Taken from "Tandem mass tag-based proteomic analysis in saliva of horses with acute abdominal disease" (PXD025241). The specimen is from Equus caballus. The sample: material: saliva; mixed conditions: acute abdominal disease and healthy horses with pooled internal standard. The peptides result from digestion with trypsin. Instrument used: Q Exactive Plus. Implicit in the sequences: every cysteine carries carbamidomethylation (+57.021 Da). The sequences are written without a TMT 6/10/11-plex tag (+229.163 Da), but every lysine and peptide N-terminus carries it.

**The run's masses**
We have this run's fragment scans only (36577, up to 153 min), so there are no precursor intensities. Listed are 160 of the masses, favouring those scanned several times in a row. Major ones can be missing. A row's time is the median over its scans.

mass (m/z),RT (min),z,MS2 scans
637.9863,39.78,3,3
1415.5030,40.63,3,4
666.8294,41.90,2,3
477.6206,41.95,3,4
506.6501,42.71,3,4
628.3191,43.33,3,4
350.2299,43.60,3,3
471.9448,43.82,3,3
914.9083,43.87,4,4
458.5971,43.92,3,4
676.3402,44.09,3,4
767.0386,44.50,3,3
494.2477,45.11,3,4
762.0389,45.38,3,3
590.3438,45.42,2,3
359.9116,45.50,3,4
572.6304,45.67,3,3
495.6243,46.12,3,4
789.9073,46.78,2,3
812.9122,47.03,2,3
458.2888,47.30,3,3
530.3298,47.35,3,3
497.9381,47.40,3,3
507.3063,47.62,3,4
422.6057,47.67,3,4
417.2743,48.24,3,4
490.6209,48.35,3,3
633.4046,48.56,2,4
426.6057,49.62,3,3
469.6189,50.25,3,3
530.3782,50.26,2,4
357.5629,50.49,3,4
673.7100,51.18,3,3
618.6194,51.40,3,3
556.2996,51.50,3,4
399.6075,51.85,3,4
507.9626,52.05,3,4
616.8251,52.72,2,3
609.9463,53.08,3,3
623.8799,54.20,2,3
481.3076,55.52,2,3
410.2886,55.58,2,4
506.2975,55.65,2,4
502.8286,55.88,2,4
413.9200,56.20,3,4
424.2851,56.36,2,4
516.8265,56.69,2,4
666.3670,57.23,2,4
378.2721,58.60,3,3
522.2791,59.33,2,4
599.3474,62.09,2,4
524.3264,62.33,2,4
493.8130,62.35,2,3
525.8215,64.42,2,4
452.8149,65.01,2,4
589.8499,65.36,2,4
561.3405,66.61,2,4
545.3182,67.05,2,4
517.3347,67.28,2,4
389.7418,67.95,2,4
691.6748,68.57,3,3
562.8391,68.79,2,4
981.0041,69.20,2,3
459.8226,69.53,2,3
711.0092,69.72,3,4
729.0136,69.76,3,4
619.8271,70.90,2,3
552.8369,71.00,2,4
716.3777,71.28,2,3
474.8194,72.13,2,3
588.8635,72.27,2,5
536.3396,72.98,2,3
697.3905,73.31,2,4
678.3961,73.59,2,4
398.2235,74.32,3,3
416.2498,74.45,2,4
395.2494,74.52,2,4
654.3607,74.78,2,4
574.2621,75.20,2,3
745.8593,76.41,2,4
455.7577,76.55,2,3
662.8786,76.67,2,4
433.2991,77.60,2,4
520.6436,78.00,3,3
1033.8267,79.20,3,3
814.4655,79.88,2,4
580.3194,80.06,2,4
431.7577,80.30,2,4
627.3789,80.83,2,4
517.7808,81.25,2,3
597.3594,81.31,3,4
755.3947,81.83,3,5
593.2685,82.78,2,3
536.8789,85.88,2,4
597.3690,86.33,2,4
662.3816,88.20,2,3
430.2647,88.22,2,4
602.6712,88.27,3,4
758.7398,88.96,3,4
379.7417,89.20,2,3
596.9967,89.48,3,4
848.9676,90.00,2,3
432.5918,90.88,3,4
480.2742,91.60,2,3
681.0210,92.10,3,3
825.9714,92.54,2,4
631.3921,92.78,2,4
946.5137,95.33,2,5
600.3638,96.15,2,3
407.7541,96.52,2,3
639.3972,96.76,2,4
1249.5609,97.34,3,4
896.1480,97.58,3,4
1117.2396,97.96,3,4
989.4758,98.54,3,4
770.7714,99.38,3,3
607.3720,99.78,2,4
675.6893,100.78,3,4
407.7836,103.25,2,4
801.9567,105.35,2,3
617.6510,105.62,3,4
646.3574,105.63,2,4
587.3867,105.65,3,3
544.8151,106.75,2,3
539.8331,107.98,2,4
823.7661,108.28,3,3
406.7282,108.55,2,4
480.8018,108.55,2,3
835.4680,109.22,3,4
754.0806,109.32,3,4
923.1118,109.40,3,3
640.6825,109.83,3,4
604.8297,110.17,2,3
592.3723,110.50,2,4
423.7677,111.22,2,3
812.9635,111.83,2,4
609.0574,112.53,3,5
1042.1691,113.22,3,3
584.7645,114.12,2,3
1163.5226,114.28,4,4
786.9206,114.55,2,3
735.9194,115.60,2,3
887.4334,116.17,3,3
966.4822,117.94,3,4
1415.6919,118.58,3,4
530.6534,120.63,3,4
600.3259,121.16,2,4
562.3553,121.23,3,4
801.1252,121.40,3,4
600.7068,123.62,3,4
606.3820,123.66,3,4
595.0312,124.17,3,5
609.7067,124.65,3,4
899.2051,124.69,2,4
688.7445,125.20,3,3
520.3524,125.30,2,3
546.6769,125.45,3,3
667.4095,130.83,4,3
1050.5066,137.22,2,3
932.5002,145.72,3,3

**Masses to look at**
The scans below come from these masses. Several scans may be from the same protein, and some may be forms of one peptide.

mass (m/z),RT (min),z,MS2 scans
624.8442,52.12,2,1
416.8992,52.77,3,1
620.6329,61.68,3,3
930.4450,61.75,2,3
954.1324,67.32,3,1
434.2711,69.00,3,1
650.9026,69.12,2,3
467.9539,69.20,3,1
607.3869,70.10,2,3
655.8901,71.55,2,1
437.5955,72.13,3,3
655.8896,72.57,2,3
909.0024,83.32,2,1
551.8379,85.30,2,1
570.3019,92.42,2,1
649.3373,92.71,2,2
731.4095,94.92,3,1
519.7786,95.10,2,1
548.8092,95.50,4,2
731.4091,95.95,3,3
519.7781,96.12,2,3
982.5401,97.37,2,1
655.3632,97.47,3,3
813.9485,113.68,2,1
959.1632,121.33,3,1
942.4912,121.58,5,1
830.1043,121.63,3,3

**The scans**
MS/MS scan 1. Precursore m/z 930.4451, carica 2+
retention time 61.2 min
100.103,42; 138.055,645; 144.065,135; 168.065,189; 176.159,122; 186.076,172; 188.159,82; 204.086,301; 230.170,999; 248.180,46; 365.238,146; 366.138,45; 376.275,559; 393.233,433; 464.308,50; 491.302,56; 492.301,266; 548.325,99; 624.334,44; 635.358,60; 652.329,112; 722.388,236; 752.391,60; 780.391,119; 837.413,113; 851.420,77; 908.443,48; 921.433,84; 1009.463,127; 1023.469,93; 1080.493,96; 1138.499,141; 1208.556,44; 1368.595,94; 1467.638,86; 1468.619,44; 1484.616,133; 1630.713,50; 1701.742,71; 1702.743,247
Best match: YVCQAGDDSSGDK (prob. 0.99)
Fragment matches: cleaved tag (230.170), a1 (365.238), y1 (376.275), b1 (393.233), a2 (464.308), y2 (491.302), b2 (492.301), y3 (548.325), a3 (624.334), y4 (635.358), b3 (652.329), y5 (722.388), a4 (752.391), b4 (780.391), y6 (837.413), b5 (851.420), b6 (908.443), parent-H2O++ (921.433), y8 (1009.463), b7 (1023.469), y9 (1080.493), b8 (1138.499), y10 (1208.556), y11 (1368.595), y12 (1467.638), b12 (1484.616)

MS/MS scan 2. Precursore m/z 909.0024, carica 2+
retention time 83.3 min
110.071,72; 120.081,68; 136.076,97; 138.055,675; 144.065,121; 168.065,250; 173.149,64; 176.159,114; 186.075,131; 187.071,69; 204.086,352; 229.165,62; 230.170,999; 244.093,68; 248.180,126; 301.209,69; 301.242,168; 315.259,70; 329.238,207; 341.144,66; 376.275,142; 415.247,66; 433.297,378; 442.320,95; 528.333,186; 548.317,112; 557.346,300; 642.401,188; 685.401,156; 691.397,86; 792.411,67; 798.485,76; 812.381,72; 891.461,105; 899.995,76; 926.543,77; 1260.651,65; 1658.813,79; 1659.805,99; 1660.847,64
Best match: VIDQLQVEDDGK (prob. 0.99)
Fragment matches: cleaved tag (230.170), a1 (301.242), b1 (329.238), y1 (376.275), y2 (433.297), b2 (442.320), y3 (548.317), b3 (557.346), b4 (685.401), b5 (798.485), y6 (891.461), parent-H2O++ (899.995), b6 (926.543), y9 (1260.651)

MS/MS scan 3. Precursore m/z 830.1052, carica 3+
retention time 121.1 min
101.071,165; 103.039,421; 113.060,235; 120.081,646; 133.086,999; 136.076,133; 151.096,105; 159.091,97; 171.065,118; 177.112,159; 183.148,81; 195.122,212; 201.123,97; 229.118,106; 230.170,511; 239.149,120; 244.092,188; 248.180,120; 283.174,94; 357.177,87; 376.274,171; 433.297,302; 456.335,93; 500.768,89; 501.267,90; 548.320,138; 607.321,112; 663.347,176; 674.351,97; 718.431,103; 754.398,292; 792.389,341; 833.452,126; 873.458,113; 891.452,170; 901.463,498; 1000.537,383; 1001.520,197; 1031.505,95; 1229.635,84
Relative to scan 2, the neutral mass is about 671.30 Da heavier. Recurring here: that scan's y1, y2, y3 and y6. Moved by the same mass: that scan's b1 to 1000.537 (b6 here).
Best match: TEFFFVIDQLQVEDDGK (prob. 0.99)
Fragment matches: immonium Q (101.071), immonium F (120.081), int(ID-CO) (201.123), int(ID) (229.118), cleaved tag (230.170), int(DQ) (244.092), int(IDQ) (357.177), y1 (376.274), y2 (433.297), y7-H2O++ (501.267), y3 (548.320), b3 (607.321), y4 (663.347), b4 (754.398), y5 (792.389), y6-H2O (873.458), y6 (891.452), b5 (901.463), b6 (1000.537), y7-H2O (1001.520)

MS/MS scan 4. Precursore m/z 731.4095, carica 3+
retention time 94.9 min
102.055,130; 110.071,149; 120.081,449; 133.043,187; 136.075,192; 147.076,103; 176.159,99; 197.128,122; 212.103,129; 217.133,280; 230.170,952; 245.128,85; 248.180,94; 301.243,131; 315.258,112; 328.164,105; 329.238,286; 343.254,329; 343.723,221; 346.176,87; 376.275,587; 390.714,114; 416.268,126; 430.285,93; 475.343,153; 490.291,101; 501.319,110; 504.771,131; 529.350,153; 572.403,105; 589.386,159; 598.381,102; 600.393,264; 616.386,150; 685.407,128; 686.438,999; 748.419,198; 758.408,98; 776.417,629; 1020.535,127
Best match: VSISCPFTSANLPNVK (prob. 0.99)
Fragment matches: immonium F (120.081), immonium C(cam) (133.043), int(PN) (212.103), int(PF-CO) (217.133), cleaved tag (230.170), int(PF) (245.128), a1 (301.243), int(PFT-H2O) (328.164), b1 (329.238), y4++ (343.723), int(PFT) (346.176), y1 (376.275), b2 (416.268), y2 (475.343), b3 (529.350), y3 (589.386), b4-H2O (598.381), b4 (616.386), y4 (686.438), a5 (748.419), b5-H2O (758.408), b5 (776.417), b7 (1020.535)

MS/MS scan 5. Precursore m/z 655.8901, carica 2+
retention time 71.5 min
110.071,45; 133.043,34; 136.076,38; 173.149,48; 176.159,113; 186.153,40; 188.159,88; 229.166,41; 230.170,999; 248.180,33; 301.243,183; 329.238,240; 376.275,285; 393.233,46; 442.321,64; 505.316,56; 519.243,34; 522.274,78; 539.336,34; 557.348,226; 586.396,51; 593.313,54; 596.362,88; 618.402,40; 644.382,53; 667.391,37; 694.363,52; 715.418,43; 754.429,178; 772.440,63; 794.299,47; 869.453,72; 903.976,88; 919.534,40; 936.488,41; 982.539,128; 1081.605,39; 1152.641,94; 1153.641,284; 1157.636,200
Best match: VIDSAGYK (prob. 0.99)
Fragment matches: immonium Y (136.076), cleaved tag (230.170), a1 (301.243), b1 (329.238), y1 (376.275), b2 (442.321), y2 (539.336), b3 (557.348), y3 (596.362), b4 (644.382), y4 (667.391), b5 (715.418), y5 (754.429), b6 (772.440), y6 (869.453), y7 (982.539)

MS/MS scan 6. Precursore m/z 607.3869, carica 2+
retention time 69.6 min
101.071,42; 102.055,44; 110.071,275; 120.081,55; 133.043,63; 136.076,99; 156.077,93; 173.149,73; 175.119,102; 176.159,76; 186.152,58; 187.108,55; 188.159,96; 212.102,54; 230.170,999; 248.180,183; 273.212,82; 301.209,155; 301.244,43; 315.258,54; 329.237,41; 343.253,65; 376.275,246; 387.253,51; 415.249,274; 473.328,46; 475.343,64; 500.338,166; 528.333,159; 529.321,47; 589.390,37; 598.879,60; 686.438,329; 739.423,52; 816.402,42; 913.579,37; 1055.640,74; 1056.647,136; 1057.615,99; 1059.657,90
Against scan 4, the neutral mass is about 978.45 Da lighter. Recurring here: scan 4's y1, y2, y3 and y4.
Best match: ANLPNVK (prob. 0.99)
Fragment matches: cleaved tag (230.170), a1 (273.212), b1 (301.209), y1 (376.275), a2 (387.253), b2 (415.249), y2 (475.343), a3 (500.338), b3 (528.333), y3 (589.390), parent-NH3++ (598.879), y4 (686.438), b5 (739.423)

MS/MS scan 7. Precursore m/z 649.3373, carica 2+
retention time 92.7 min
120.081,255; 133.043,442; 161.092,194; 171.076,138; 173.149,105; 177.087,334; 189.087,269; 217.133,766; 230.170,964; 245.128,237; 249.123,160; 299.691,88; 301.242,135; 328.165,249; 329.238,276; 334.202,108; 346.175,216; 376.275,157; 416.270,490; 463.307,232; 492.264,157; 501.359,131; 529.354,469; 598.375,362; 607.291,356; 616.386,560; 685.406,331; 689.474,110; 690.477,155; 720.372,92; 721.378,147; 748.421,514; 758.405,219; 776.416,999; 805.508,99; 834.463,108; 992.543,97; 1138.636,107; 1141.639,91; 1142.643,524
Against scan 4, this peptide measures about 894.55 Da lighter. The peaks in common include that scan's b1, b2, b3, b4 and b5.
Best match: VSISCPFTSA (prob. 0.99)
Fragment matches: immonium F (120.081), immonium C(cam) (133.043), y2 (177.087), cleaved tag (230.170), a1 (301.242), int(PFT-H2O) (328.165), b1 (329.238), int(PFT) (346.175), b2 (416.270), a3 (501.359), b3 (529.354), b4-H2O (598.375), b4 (616.386), a5 (748.421), b5-H2O (758.405), b5 (776.416)

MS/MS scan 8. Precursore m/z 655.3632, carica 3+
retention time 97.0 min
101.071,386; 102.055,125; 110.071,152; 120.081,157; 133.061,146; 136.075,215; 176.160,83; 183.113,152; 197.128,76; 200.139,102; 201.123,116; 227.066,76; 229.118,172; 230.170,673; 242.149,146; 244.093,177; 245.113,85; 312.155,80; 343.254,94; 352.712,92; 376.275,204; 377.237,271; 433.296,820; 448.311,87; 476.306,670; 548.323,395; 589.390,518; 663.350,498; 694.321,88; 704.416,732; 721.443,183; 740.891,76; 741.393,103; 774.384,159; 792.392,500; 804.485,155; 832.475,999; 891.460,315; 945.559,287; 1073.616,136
Relative to scan 2, the neutral mass is about 147.08 Da heavier. Shared peaks include that scan's y1, y2, y3 and y6. Shifted by that mass: that scan's b1 to 476.306 (b2 here), b2 to 589.390 (b3 here), b3 to 704.416 (b4 here), b4 to 832.475 (b5 here), b5 to 945.559 (b6 here).
Best match: FVIDQLQVEDDGK (prob. 0.99)
Fragment matches: immonium Q (101.071), immonium E (102.055), immonium F (120.081), int(ID-CO) (201.123), int(ID) (229.118), cleaved tag (230.170), int(QL) (242.149), int(DQ) (244.093), y1 (376.275), b1 (377.237), y2 (433.296), a2 (448.311), b2 (476.306), y3 (548.323), b3 (589.390), y4 (663.350), b4 (704.416), y5-H2O (774.384), y5 (792.392), a5 (804.485), b5 (832.475), y6 (891.460), b6 (945.559), b7 (1073.616)

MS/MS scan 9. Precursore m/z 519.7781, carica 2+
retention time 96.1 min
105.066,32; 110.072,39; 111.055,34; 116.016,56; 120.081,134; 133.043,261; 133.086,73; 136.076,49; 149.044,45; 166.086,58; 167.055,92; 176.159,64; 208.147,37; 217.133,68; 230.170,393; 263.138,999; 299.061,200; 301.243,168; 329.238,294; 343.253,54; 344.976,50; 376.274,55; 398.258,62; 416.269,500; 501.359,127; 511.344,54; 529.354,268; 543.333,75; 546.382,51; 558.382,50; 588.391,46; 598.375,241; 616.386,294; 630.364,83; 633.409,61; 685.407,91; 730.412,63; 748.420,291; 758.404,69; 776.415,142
Compared with scan 7, this peptide measures about 259.12 Da lighter. The peaks in common include scan 7's b1, b2, b3, b4 and b5.
Best match: VSISCPF (prob. 0.99)
Fragment matches: immonium F (120.081), immonium C(cam) (133.043), y1 (166.086), cleaved tag (230.170), y2 (263.138), a1 (301.243), b1 (329.238), b2-H2O (398.258), b2 (416.269), a3 (501.359), b3-H2O (511.344), b3 (529.354), a4 (588.391), b4-H2O (598.375), b4 (616.386), a5 (748.420), b5-H2O (758.404), b5 (776.415)

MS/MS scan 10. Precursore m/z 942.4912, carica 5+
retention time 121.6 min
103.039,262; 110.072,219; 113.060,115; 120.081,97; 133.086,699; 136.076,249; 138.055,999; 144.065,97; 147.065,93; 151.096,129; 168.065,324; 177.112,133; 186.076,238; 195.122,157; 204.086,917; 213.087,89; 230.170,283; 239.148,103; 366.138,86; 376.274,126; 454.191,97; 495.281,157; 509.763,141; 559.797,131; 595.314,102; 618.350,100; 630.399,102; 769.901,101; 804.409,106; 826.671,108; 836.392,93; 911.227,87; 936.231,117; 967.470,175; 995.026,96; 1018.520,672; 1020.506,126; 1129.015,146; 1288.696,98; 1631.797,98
Best match: YVCQAGDDSSGDKSNVDLHVLKPEPELVYADLGSSVR selected as M+1 (prob. 0.60) / none of these (prob. 0.40)
Fragment matches: immonium H (110.072), immonium Y (136.076), y6 (618.350), y8 (804.409), b19+++ (836.392), y9 (967.470), y16++ (995.026), b17++ (1129.015), y15 (1631.797)

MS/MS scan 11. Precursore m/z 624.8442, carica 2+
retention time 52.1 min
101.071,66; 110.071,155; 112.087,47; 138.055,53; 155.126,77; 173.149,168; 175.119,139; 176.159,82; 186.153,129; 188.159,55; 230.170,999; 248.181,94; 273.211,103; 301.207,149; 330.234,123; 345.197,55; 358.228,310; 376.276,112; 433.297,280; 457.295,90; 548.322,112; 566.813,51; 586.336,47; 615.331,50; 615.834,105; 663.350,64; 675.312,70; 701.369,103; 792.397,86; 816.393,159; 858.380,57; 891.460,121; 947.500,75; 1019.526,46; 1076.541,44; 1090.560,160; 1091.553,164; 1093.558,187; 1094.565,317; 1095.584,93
Against scan 2, this peptide measures about 568.32 Da lighter. Shared peaks include that scan's y1, y2, y3 and y6. Moved by the same mass: that scan's b6 to 358.228 (b1 here).
Best match: QVEDDGK (prob. 0.99)
Fragment matches: immonium Q (101.071), cleaved tag (230.170), a1 (330.234), b1 (358.228), y1 (376.276), y2 (433.297), b2 (457.295), y3 (548.322), b3 (586.336), parent-H2O++ (615.834), y4 (663.350), b4 (701.369), y5 (792.397), b5 (816.393), y6 (891.460)

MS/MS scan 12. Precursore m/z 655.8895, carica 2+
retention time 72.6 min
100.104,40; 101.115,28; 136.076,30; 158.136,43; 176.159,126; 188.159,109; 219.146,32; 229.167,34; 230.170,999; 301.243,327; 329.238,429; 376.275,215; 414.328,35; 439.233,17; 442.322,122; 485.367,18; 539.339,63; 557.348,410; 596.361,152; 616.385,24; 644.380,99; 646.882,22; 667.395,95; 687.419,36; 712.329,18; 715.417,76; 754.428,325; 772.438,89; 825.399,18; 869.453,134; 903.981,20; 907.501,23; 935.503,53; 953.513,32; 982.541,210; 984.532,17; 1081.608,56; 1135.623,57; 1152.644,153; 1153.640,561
Same precursor as scan 5. Recurring here: that scan's b6, y1, y2, y3, y4, y5, y6 and y7.
Best match: VIDSAGYK (prob. 0.99)
Fragment matches: immonium Y (136.076), cleaved tag (230.170), a1 (301.243), b1 (329.238), y1 (376.275), a2 (414.328), b2 (442.322), y2 (539.339), b3 (557.348), y3 (596.361), a4 (616.385), b4 (644.380), parent-H2O++ (646.882), y4 (667.395), a5 (687.419), b5 (715.417), y5 (754.428), b6 (772.438), y6 (869.453), a7 (907.501), b7 (935.503), y7 (982.541)

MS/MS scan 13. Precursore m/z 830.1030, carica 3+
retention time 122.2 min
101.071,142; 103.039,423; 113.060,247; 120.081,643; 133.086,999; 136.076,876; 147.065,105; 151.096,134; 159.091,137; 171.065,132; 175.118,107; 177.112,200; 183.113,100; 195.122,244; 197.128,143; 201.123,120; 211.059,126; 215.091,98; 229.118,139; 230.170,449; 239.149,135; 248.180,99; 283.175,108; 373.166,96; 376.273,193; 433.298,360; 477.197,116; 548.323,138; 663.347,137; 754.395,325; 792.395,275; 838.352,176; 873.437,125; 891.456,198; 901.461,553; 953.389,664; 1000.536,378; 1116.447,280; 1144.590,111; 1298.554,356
The same precursor as scan 3. Recurring here: scan 3's b5, b6, y1, y2, y3, y4, y5 and y6.
Best match: TEFFFVIDQLQVEDDGK (prob. 0.99)
Fragment matches: immonium Q (101.071), immonium F (120.081), cleaved tag (230.170), y1 (376.273), y2 (433.298), y3 (548.323), y4 (663.347), b4 (754.395), y5 (792.395), y6-H2O (873.437), y6 (891.456), b5 (901.461), b6 (1000.536)

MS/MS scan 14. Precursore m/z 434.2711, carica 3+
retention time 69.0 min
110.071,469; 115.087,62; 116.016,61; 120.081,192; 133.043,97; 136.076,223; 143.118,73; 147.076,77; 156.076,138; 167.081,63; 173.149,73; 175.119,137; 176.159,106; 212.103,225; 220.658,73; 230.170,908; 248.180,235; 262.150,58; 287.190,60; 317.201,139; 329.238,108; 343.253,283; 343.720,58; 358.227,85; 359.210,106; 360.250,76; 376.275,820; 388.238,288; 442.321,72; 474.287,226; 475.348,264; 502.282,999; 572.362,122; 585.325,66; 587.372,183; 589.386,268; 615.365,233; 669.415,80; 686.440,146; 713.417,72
Compared with scan 6, the neutral mass is about 87.03 Da heavier. Shared peaks include scan 6's y1, y2, y3 and y4. Shifted by that mass: scan 6's b1 to 388.238 (b2 here), b2 to 502.282 (b3 here), b3 to 615.365 (b4 here).
Best match: SANLPNVK (prob. 0.99)
Fragment matches: int(PN) (212.103), cleaved tag (230.170), b1 (317.201), y4++ (343.720), y1 (376.275), b2 (388.238), a3 (474.287), y2 (475.348), b3 (502.282), y3-NH3 (572.362), a4 (587.372), y3 (589.386), b4 (615.365), y4-NH3 (669.415), y4 (686.440)

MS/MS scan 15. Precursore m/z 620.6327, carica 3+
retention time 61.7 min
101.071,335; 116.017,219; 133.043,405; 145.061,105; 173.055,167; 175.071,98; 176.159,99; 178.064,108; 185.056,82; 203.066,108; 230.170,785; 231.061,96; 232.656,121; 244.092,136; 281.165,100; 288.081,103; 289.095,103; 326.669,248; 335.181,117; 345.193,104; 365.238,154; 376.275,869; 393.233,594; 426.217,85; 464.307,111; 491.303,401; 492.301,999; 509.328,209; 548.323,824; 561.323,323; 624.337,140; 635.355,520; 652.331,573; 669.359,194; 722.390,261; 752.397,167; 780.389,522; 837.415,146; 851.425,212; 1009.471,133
The same neutral mass as scan 1, at another charge and at about the same time. Recurring here: scan 1's b5, y1, y2, y3, y4, y5, y6 and y8.
Best match: YVCQAGDDSSGDK (prob. 0.99)
Fragment matches: immonium Q (101.071), immonium C(cam) (133.043), int(SG) (145.061), int(GD) (173.055), int(SS) (175.071), int(DS-H2O) (185.056), int(DS) (203.066), cleaved tag (230.170), int(DD) (231.061), int(AGD) (244.092), int(GDD) (288.081), int(CQ) (289.095), a1 (365.238), y1 (376.275), b1 (393.233), a2 (464.307), y2 (491.303), b2 (492.301), y3 (548.323), a3 (624.337), y4 (635.355), b3 (652.331), y5 (722.390), a4 (752.397), b4 (780.389), y6 (837.415), b5 (851.425), y8 (1009.471)

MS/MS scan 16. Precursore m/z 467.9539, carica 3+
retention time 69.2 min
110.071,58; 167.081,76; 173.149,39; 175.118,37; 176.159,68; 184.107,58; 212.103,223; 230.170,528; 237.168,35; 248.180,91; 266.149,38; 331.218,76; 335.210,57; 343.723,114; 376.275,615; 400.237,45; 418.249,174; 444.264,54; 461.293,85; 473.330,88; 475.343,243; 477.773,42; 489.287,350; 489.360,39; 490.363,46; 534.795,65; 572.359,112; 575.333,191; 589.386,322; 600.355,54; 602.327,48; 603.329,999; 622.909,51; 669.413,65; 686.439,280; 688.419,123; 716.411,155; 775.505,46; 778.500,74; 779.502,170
Relative to scan 14, this peptide measures about 101.05 Da heavier. The peaks in common include that scan's y1, y2, y3, y4 and y4++. Moved by the same mass: scan 14's b1 to 418.249 (b2 here), b2 to 489.287 (b3 here), b3 to 603.329 (b4 here), b4 to 716.411 (b5 here).
Best match: TSANLPNVK (prob. 0.99)
Fragment matches: int(PN-CO) (184.107), int(PN) (212.103), cleaved tag (230.170), b1 (331.218), y4-NH3++ (335.210), y4++ (343.723), y1 (376.275), b2-H2O (400.237), b2 (418.249), a3 (461.293), y2 (475.343), b3 (489.287), y3-NH3 (572.359), a4 (575.333), y3 (589.386), b4 (603.329), y4-NH3 (669.413), y4 (686.439), a5 (688.419), b5 (716.411)

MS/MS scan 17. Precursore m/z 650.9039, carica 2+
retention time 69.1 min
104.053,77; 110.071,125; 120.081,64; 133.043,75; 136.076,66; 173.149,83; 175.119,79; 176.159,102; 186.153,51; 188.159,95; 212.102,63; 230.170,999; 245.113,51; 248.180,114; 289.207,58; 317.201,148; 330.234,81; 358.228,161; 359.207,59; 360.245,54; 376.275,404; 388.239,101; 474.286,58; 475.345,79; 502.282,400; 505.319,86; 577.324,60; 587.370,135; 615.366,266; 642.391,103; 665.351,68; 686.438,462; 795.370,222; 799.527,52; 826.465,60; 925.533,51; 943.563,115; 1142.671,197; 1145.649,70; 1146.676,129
Same neutral mass as scan 14, at another charge and at about the same time. Recurring here: that scan's b1, b2, b3, b4, y1, y2 and y4.
Best match: SANLPNVK (prob. 0.99)
Fragment matches: int(PN) (212.102), cleaved tag (230.170), a1 (289.207), b1 (317.201), a2 (360.245), y1 (376.275), b2 (388.239), a3 (474.286), y2 (475.345), b3 (502.282), a4 (587.370), b4 (615.366), parent-NH3++ (642.391), y4 (686.438), y5 (799.527), b6 (826.465), b7 (925.533)

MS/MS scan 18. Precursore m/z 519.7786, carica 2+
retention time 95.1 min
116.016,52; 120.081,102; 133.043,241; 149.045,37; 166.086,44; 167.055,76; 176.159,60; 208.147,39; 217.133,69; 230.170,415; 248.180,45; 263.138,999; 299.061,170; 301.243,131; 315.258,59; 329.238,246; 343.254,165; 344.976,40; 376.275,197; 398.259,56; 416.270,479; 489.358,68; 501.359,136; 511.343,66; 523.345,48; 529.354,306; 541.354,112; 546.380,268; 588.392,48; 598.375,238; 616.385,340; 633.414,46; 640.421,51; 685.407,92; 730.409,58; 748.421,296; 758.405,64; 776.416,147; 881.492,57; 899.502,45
Same precursor as scan 9. Recurring here: that scan's b1, b2, b3, b4, b5, y1 and y2.
Best match: VSISCPF (prob. 0.99)
Fragment matches: immonium F (120.081), immonium C(cam) (133.043), y1 (166.086), cleaved tag (230.170), y2 (263.138), a1 (301.243), b1 (329.238), b2-H2O (398.259), b2 (416.270), a3 (501.359), b3-H2O (511.343), b3 (529.354), a4 (588.392), b4-H2O (598.375), b4 (616.385), a5 (748.421), b5-H2O (758.405), b5 (776.416)

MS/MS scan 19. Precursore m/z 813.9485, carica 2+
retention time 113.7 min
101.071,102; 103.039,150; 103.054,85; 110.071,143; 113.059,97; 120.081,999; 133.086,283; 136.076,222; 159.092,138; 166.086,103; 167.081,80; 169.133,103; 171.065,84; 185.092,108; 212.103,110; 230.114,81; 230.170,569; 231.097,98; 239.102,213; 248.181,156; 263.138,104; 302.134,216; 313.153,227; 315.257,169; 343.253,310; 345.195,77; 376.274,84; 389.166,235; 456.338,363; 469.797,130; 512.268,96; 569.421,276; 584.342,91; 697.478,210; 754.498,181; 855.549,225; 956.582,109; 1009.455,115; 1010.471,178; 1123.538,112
Best match: LIIQGTTQTEFF (prob. 0.99)
Fragment matches: immonium Q (101.071), immonium F (120.081), y1 (166.086), int(TQ-H2O) (212.103), int(TQ) (230.114), cleaved tag (230.170), int(TE) (231.097), y2 (313.153), a1 (315.257), b1 (343.253), b2 (456.338), b3 (569.421), b4 (697.478), b5 (754.498), b6 (855.549)

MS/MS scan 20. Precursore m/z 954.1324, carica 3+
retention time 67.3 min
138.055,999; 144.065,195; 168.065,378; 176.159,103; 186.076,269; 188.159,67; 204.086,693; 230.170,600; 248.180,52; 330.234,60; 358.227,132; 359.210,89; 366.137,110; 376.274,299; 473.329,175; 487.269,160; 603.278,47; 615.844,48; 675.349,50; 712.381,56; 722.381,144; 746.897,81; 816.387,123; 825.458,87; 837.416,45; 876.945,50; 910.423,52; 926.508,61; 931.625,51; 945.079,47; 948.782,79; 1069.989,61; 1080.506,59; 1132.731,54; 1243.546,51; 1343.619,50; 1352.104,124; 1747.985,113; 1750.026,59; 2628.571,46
Relative to scan 15, this peptide measures about 1000.50 Da heavier. The peaks in common include that scan's y1, y5 and y6.
Best match: QVEDDGKYVCQAGDDSSGDK (prob. 0.90)
Fragment matches: cleaved tag (230.170), a1 (330.234), b1 (358.227), y1 (376.274), b7++ (615.844), y5 (722.381), b9++ (746.897), b5 (816.387), y6 (837.416), b15++ (1069.989), y9 (1080.506), y19-NH3++ (1243.546)

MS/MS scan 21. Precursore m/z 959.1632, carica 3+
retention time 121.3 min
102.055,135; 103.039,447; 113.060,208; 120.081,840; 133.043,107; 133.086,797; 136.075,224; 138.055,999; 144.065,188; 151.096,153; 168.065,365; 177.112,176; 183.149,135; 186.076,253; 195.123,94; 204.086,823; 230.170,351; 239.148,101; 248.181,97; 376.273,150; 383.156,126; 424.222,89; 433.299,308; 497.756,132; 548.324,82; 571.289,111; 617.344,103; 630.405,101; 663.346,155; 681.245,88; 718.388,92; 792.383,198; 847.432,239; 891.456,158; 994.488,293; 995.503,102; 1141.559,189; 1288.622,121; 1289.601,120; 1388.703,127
Compared with scan 3, this peptide measures about 387.17 Da heavier. Shared peaks include scan 3's y1, y2, y3, y4, y5 and y6. Shifted by that mass: scan 3's b3 to 994.488 (b7 here), b4 to 1141.559 (b8 here), b5 to 1288.622 (b9 here).
Best match: GTTQTEFFFVIDQLQVEDDGK (prob. 0.99)
Fragment matches: immonium E (102.055), immonium F (120.081), cleaved tag (230.170), y1 (376.273), y2 (433.299), y3 (548.324), b4 (617.344), y4 (663.346), b5 (718.388), y5 (792.383), b6 (847.432), y6 (891.456), b7 (994.488), b8 (1141.559), b9 (1288.622)

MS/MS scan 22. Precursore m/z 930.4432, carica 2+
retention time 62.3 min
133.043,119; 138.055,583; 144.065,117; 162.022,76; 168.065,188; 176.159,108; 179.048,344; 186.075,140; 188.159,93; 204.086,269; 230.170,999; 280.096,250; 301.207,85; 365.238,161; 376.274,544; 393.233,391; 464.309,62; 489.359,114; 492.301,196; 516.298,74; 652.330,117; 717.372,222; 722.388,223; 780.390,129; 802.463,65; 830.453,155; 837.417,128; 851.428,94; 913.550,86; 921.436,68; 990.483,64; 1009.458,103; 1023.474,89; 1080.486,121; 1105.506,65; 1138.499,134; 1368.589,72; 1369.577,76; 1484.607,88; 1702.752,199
Same precursor as scan 1. The peaks in common include that scan's b8, b12, y1, y5, y6, y8, y9 and y11.
Best match: YVCQAGDDSSGDK (prob. 0.99)
Fragment matches: immonium C(cam) (133.043), cleaved tag (230.170), a1 (365.238), y1 (376.274), b1 (393.233), a2 (464.309), b2 (492.301), b3 (652.330), y5 (722.388), b4 (780.390), y6 (837.417), b5 (851.428), parent-H2O++ (921.436), y8 (1009.458), b7 (1023.474), y9 (1080.486), b8 (1138.499), y11 (1368.589), b11 (1369.577), b12 (1484.607)

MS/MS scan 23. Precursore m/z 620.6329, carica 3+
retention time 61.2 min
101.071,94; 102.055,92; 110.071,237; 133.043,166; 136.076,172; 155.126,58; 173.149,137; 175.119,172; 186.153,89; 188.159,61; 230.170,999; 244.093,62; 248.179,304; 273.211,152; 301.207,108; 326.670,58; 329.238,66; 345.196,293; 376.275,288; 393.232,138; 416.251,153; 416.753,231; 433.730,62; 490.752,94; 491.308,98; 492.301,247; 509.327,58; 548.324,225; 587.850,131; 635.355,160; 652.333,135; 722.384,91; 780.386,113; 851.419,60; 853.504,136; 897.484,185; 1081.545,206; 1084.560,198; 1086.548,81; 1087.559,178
Same precursor as scan 15. Recurring here: that scan's b3, b4, b5, y1, y2, y3, y4 and y5.
Best match: YVCQAGDDSSGDK (prob. 0.99)
Fragment matches: immonium Q (101.071), immonium C(cam) (133.043), immonium Y (136.076), cleaved tag (230.170), int(AGD) (244.093), y1 (376.275), b1 (393.232), y2 (491.308), b2 (492.301), y3 (548.324), y4 (635.355), b3 (652.333), y5 (722.384), b4 (780.386), b5 (851.419)

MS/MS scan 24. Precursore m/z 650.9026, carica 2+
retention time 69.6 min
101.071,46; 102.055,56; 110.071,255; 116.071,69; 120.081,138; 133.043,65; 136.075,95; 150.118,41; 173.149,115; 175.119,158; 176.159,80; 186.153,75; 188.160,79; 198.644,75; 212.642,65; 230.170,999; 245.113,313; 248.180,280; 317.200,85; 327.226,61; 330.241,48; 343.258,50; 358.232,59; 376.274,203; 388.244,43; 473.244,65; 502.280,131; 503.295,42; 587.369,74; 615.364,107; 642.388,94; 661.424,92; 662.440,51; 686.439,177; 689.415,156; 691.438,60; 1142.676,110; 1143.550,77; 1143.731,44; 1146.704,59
The same neutral mass as scan 14, at another charge. Shared peaks include that scan's b1, b3, b4, y1 and y4.
Best match: SANLPNVK (prob. 0.99)
Fragment matches: cleaved tag (230.170), b1 (317.200), y1 (376.274), b3 (502.280), a4 (587.369), b4 (615.364), parent-NH3++ (642.388), y4 (686.439)

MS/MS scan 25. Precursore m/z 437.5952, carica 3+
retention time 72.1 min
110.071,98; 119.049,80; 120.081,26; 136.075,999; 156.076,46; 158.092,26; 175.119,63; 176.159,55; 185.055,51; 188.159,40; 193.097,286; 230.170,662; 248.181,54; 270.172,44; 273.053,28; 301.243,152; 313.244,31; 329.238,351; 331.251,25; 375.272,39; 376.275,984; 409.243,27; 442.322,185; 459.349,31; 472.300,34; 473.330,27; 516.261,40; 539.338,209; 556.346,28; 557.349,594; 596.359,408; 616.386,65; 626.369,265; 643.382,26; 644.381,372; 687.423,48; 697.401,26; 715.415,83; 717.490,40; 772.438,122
Same neutral mass as scan 12, at another charge and at about the same time. Recurring here: that scan's b2, b3, b4, b5, b6, y1, y2 and y3.
Best match: VIDSAGYK (prob. 0.99)
Fragment matches: immonium Y (136.075), cleaved tag (230.170), y2++ (270.172), a1 (301.243), b1 (329.238), y1 (376.275), b2 (442.322), y2 (539.338), b3 (557.349), y3 (596.359), a4 (616.386), b4-H2O (626.369), b4 (644.381), a5 (687.423), b5-H2O (697.401), b5 (715.415), b6 (772.438)

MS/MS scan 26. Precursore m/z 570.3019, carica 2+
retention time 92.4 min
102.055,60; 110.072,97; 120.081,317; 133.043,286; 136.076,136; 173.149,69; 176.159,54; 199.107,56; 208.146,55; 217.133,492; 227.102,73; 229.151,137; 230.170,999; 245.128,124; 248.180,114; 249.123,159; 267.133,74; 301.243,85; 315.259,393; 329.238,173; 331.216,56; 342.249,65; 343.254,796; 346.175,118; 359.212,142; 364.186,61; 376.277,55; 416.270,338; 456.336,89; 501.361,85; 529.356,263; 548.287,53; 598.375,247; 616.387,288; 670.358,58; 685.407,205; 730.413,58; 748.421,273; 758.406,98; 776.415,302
Compared with scan 18, this peptide measures about 101.05 Da heavier. The peaks in common include scan 18's b1, b2, b3, b4 and b5. Shifted by that mass: that scan's y1 to 267.133 (y2 here), y2 to 364.186 (y3 here).
Best match: VSISCPFT (prob. 0.99)
Fragment matches: y1-H2O (102.055), immonium F (120.081), immonium C(cam) (133.043), cleaved tag (230.170), y2-H2O (249.123), y2 (267.133), a1 (301.243), b1 (329.238), y3-H2O (346.175), y3 (364.186), b2 (416.270), a3 (501.361), b3 (529.356), b4-H2O (598.375), b4 (616.387), a5 (748.421), b5-H2O (758.406), b5 (776.415)

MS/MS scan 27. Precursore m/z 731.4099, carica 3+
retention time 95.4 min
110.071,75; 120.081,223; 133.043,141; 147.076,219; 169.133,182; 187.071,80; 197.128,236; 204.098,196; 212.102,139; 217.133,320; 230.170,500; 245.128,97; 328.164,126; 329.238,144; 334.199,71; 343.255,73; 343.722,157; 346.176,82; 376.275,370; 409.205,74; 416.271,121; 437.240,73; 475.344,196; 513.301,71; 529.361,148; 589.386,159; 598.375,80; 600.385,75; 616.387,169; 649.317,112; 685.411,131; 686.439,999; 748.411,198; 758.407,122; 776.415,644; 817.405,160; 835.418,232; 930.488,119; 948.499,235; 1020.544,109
Same precursor as scan 4. Recurring here: that scan's b4, b5, b7, y1, y2, y3, y4 and y4++.
Best match: VSISCPFTSANLPNVK (prob. 0.99)
Fragment matches: immonium F (120.081), immonium C(cam) (133.043), int(PN) (212.102), int(PF-CO) (217.133), cleaved tag (230.170), int(PF) (245.128), int(PFT-H2O) (328.164), b1 (329.238), y4++ (343.722), int(PFT) (346.176), y1 (376.275), b2 (416.271), y2 (475.344), y3 (589.386), b4-H2O (598.375), b4 (616.387), y4 (686.439), b5-H2O (758.407), b5 (776.415), b7 (1020.544)

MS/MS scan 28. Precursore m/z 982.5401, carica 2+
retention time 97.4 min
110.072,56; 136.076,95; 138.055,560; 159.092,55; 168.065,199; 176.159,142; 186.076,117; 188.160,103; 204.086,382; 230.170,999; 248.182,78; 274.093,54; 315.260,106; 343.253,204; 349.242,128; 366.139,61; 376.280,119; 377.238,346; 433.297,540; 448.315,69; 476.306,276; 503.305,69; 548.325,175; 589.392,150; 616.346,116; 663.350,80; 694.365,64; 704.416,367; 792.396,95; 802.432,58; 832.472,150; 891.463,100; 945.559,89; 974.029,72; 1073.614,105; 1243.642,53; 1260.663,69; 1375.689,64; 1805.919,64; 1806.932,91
Same neutral mass as scan 8, at another charge and at about the same time. Shared peaks include scan 8's b6, b7, y1, y2, y3, y4, y5 and y6.
Best match: FVIDQLQVEDDGK (prob. 0.99)
Fragment matches: cleaved tag (230.170), a1 (349.242), y1 (376.280), b1 (377.238), y2 (433.297), a2 (448.315), b2 (476.306), y3 (548.325), b3 (589.392), y4 (663.350), b4 (704.416), y5 (792.396), b5 (832.472), y6 (891.463), b6 (945.559), parent-NH3++ (974.029), b7 (1073.614), y9-NH3 (1243.642), y9 (1260.663), y10 (1375.689)

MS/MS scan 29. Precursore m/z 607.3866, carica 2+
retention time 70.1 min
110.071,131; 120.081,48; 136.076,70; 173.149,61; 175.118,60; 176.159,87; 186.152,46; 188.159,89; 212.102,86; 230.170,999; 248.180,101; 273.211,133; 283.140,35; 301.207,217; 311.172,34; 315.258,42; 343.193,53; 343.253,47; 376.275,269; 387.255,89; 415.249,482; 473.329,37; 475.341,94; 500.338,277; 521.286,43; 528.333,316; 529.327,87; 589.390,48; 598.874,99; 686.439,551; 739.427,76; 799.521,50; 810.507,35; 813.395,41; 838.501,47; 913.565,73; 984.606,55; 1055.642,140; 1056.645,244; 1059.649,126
Same precursor as scan 6. Recurring here: scan 6's b1, b2, b3, b5, y1, y2, y3 and y4.
Best match: ANLPNVK (prob. 0.99)
Fragment matches: int(PN) (212.102), cleaved tag (230.170), a1 (273.211), b1 (301.207), int(PNV) (311.172), y1 (376.275), a2 (387.255), b2 (415.249), y2 (475.341), a3 (500.338), b3 (528.333), y3 (589.390), parent-NH3++ (598.874), y4 (686.439), b5 (739.427), y5 (799.521), a6 (810.507), b6 (838.501), y6 (913.565)

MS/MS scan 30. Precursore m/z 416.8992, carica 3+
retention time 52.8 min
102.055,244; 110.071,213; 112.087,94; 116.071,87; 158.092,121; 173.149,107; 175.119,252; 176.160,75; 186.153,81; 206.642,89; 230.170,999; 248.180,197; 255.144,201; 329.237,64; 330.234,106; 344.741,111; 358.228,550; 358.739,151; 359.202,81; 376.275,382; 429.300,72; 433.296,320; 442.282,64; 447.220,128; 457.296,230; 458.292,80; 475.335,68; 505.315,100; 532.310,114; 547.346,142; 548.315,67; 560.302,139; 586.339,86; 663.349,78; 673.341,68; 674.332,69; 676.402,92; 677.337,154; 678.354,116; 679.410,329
The same neutral mass as scan 11, in a different charge state. Shared peaks include scan 11's b1, b2, b3, y1, y2 and y4.
Best match: QVEDDGK (prob. 0.99)
Fragment matches: immonium E (102.055), cleaved tag (230.170), a1 (330.234), b1 (358.228), y1 (376.275), a2 (429.300), y2 (433.296), b2 (457.296), b3 (586.339), y4 (663.349)

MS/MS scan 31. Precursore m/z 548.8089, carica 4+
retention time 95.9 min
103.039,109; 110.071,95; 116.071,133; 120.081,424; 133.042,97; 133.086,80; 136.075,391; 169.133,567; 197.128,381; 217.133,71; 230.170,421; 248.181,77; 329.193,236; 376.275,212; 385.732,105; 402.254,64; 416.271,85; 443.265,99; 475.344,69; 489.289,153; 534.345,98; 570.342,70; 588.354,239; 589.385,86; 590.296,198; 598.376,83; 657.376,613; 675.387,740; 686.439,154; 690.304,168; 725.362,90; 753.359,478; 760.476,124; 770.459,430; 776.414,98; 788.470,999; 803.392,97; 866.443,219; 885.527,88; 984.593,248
The same neutral mass as scan 4, at another charge. Recurring here: that scan's b2, b5, y1, y2, y3 and y4.
Best match: VSISCPFTSANLPNVK (prob. 0.90)
Fragment matches: immonium F (120.081), immonium C(cam) (133.042), cleaved tag (230.170), y1 (376.275), b2 (416.271), y2 (475.344), y3 (589.385), b4-H2O (598.376), y4 (686.439), b5 (776.414), y7 (984.593)

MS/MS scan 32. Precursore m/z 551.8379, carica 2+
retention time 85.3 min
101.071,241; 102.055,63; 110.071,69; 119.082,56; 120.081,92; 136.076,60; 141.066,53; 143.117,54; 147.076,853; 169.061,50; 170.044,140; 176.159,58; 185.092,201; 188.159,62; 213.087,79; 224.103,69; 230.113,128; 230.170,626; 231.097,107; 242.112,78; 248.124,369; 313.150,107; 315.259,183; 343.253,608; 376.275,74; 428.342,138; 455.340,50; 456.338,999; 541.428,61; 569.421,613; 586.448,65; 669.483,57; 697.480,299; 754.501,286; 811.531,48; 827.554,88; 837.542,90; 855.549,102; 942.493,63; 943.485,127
Against scan 19, the neutral mass is about 524.22 Da lighter. Recurring here: that scan's b1, b2, b3, b4, b5 and b6.
Best match: LIIQGTTQ (prob. 0.99)
Fragment matches: immonium Q (101.071), y1 (147.076), y2-H2O (230.113), cleaved tag (230.170), y2-NH3 (231.097), y2 (248.124), a1 (315.259), b1 (343.253), a2 (428.342), b2 (456.338), a3 (541.428), b3 (569.421), a4 (669.483), b4 (697.480), b5 (754.501), a6 (827.554), b6-H2O (837.542), b6 (855.549)

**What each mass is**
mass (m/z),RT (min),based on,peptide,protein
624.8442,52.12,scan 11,QVEDDGK,PIGR
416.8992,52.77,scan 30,QVEDDGK,PIGR
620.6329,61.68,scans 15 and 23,YVCQAGDDSSGDK,PIGR
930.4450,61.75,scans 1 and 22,YVCQAGDDSSGDK,PIGR
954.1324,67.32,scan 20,QVEDDGKYVCQAGDDSSGDK,PIGR
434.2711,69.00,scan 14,SANLPNVK,PIGR
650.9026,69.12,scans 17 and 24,SANLPNVK,PIGR
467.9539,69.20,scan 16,TSANLPNVK,PIGR
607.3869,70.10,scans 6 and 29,ANLPNVK,PIGR
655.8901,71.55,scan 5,VIDSAGYK,PIGR
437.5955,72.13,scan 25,VIDSAGYK,PIGR
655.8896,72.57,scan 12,VIDSAGYK,PIGR
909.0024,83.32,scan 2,VIDQLQVEDDGK,PIGR
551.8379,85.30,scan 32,LIIQGTTQ,PIGR
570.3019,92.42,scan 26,VSISCPFT,PIGR
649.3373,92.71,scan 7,VSISCPFTSA,PIGR
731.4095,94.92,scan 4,VSISCPFTSANLPNVK,PIGR
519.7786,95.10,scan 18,VSISCPF,PIGR
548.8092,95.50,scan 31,VSISCPFTSANLPNVK,PIGR
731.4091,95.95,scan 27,VSISCPFTSANLPNVK,PIGR
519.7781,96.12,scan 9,VSISCPF,PIGR
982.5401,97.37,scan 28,FVIDQLQVEDDGK,PIGR
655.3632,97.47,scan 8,FVIDQLQVEDDGK,PIGR
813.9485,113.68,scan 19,LIIQGTTQTEFF,PIGR
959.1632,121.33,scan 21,GTTQTEFFFVIDQLQVEDDGK,PIGR
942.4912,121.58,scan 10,YVCQAGDDSSGDKSNVDLHVLKPEPELVYADLGSSVR selected as M+1 (uncertain),"PIGR, if the peptide is right"
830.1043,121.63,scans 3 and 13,TEFFFVIDQLQVEDDGK,PIGR

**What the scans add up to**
- Scans 1, 2, 3, 4, 5, 6, 7, 8, 9, 11, 12, 13, 14, 15, 16, 17, 18, 19, 20, 21, 22, 23, 24, 25, 26, 27, 28, 29, 30, 31 and 32: 17 peptides of Polymeric immunoglobulin receptor (PIGR, A0A9L0T780). These scans cover residues 248-263, 277-284 and 294-331 of its 862 residues. Scan 10 may belong here too.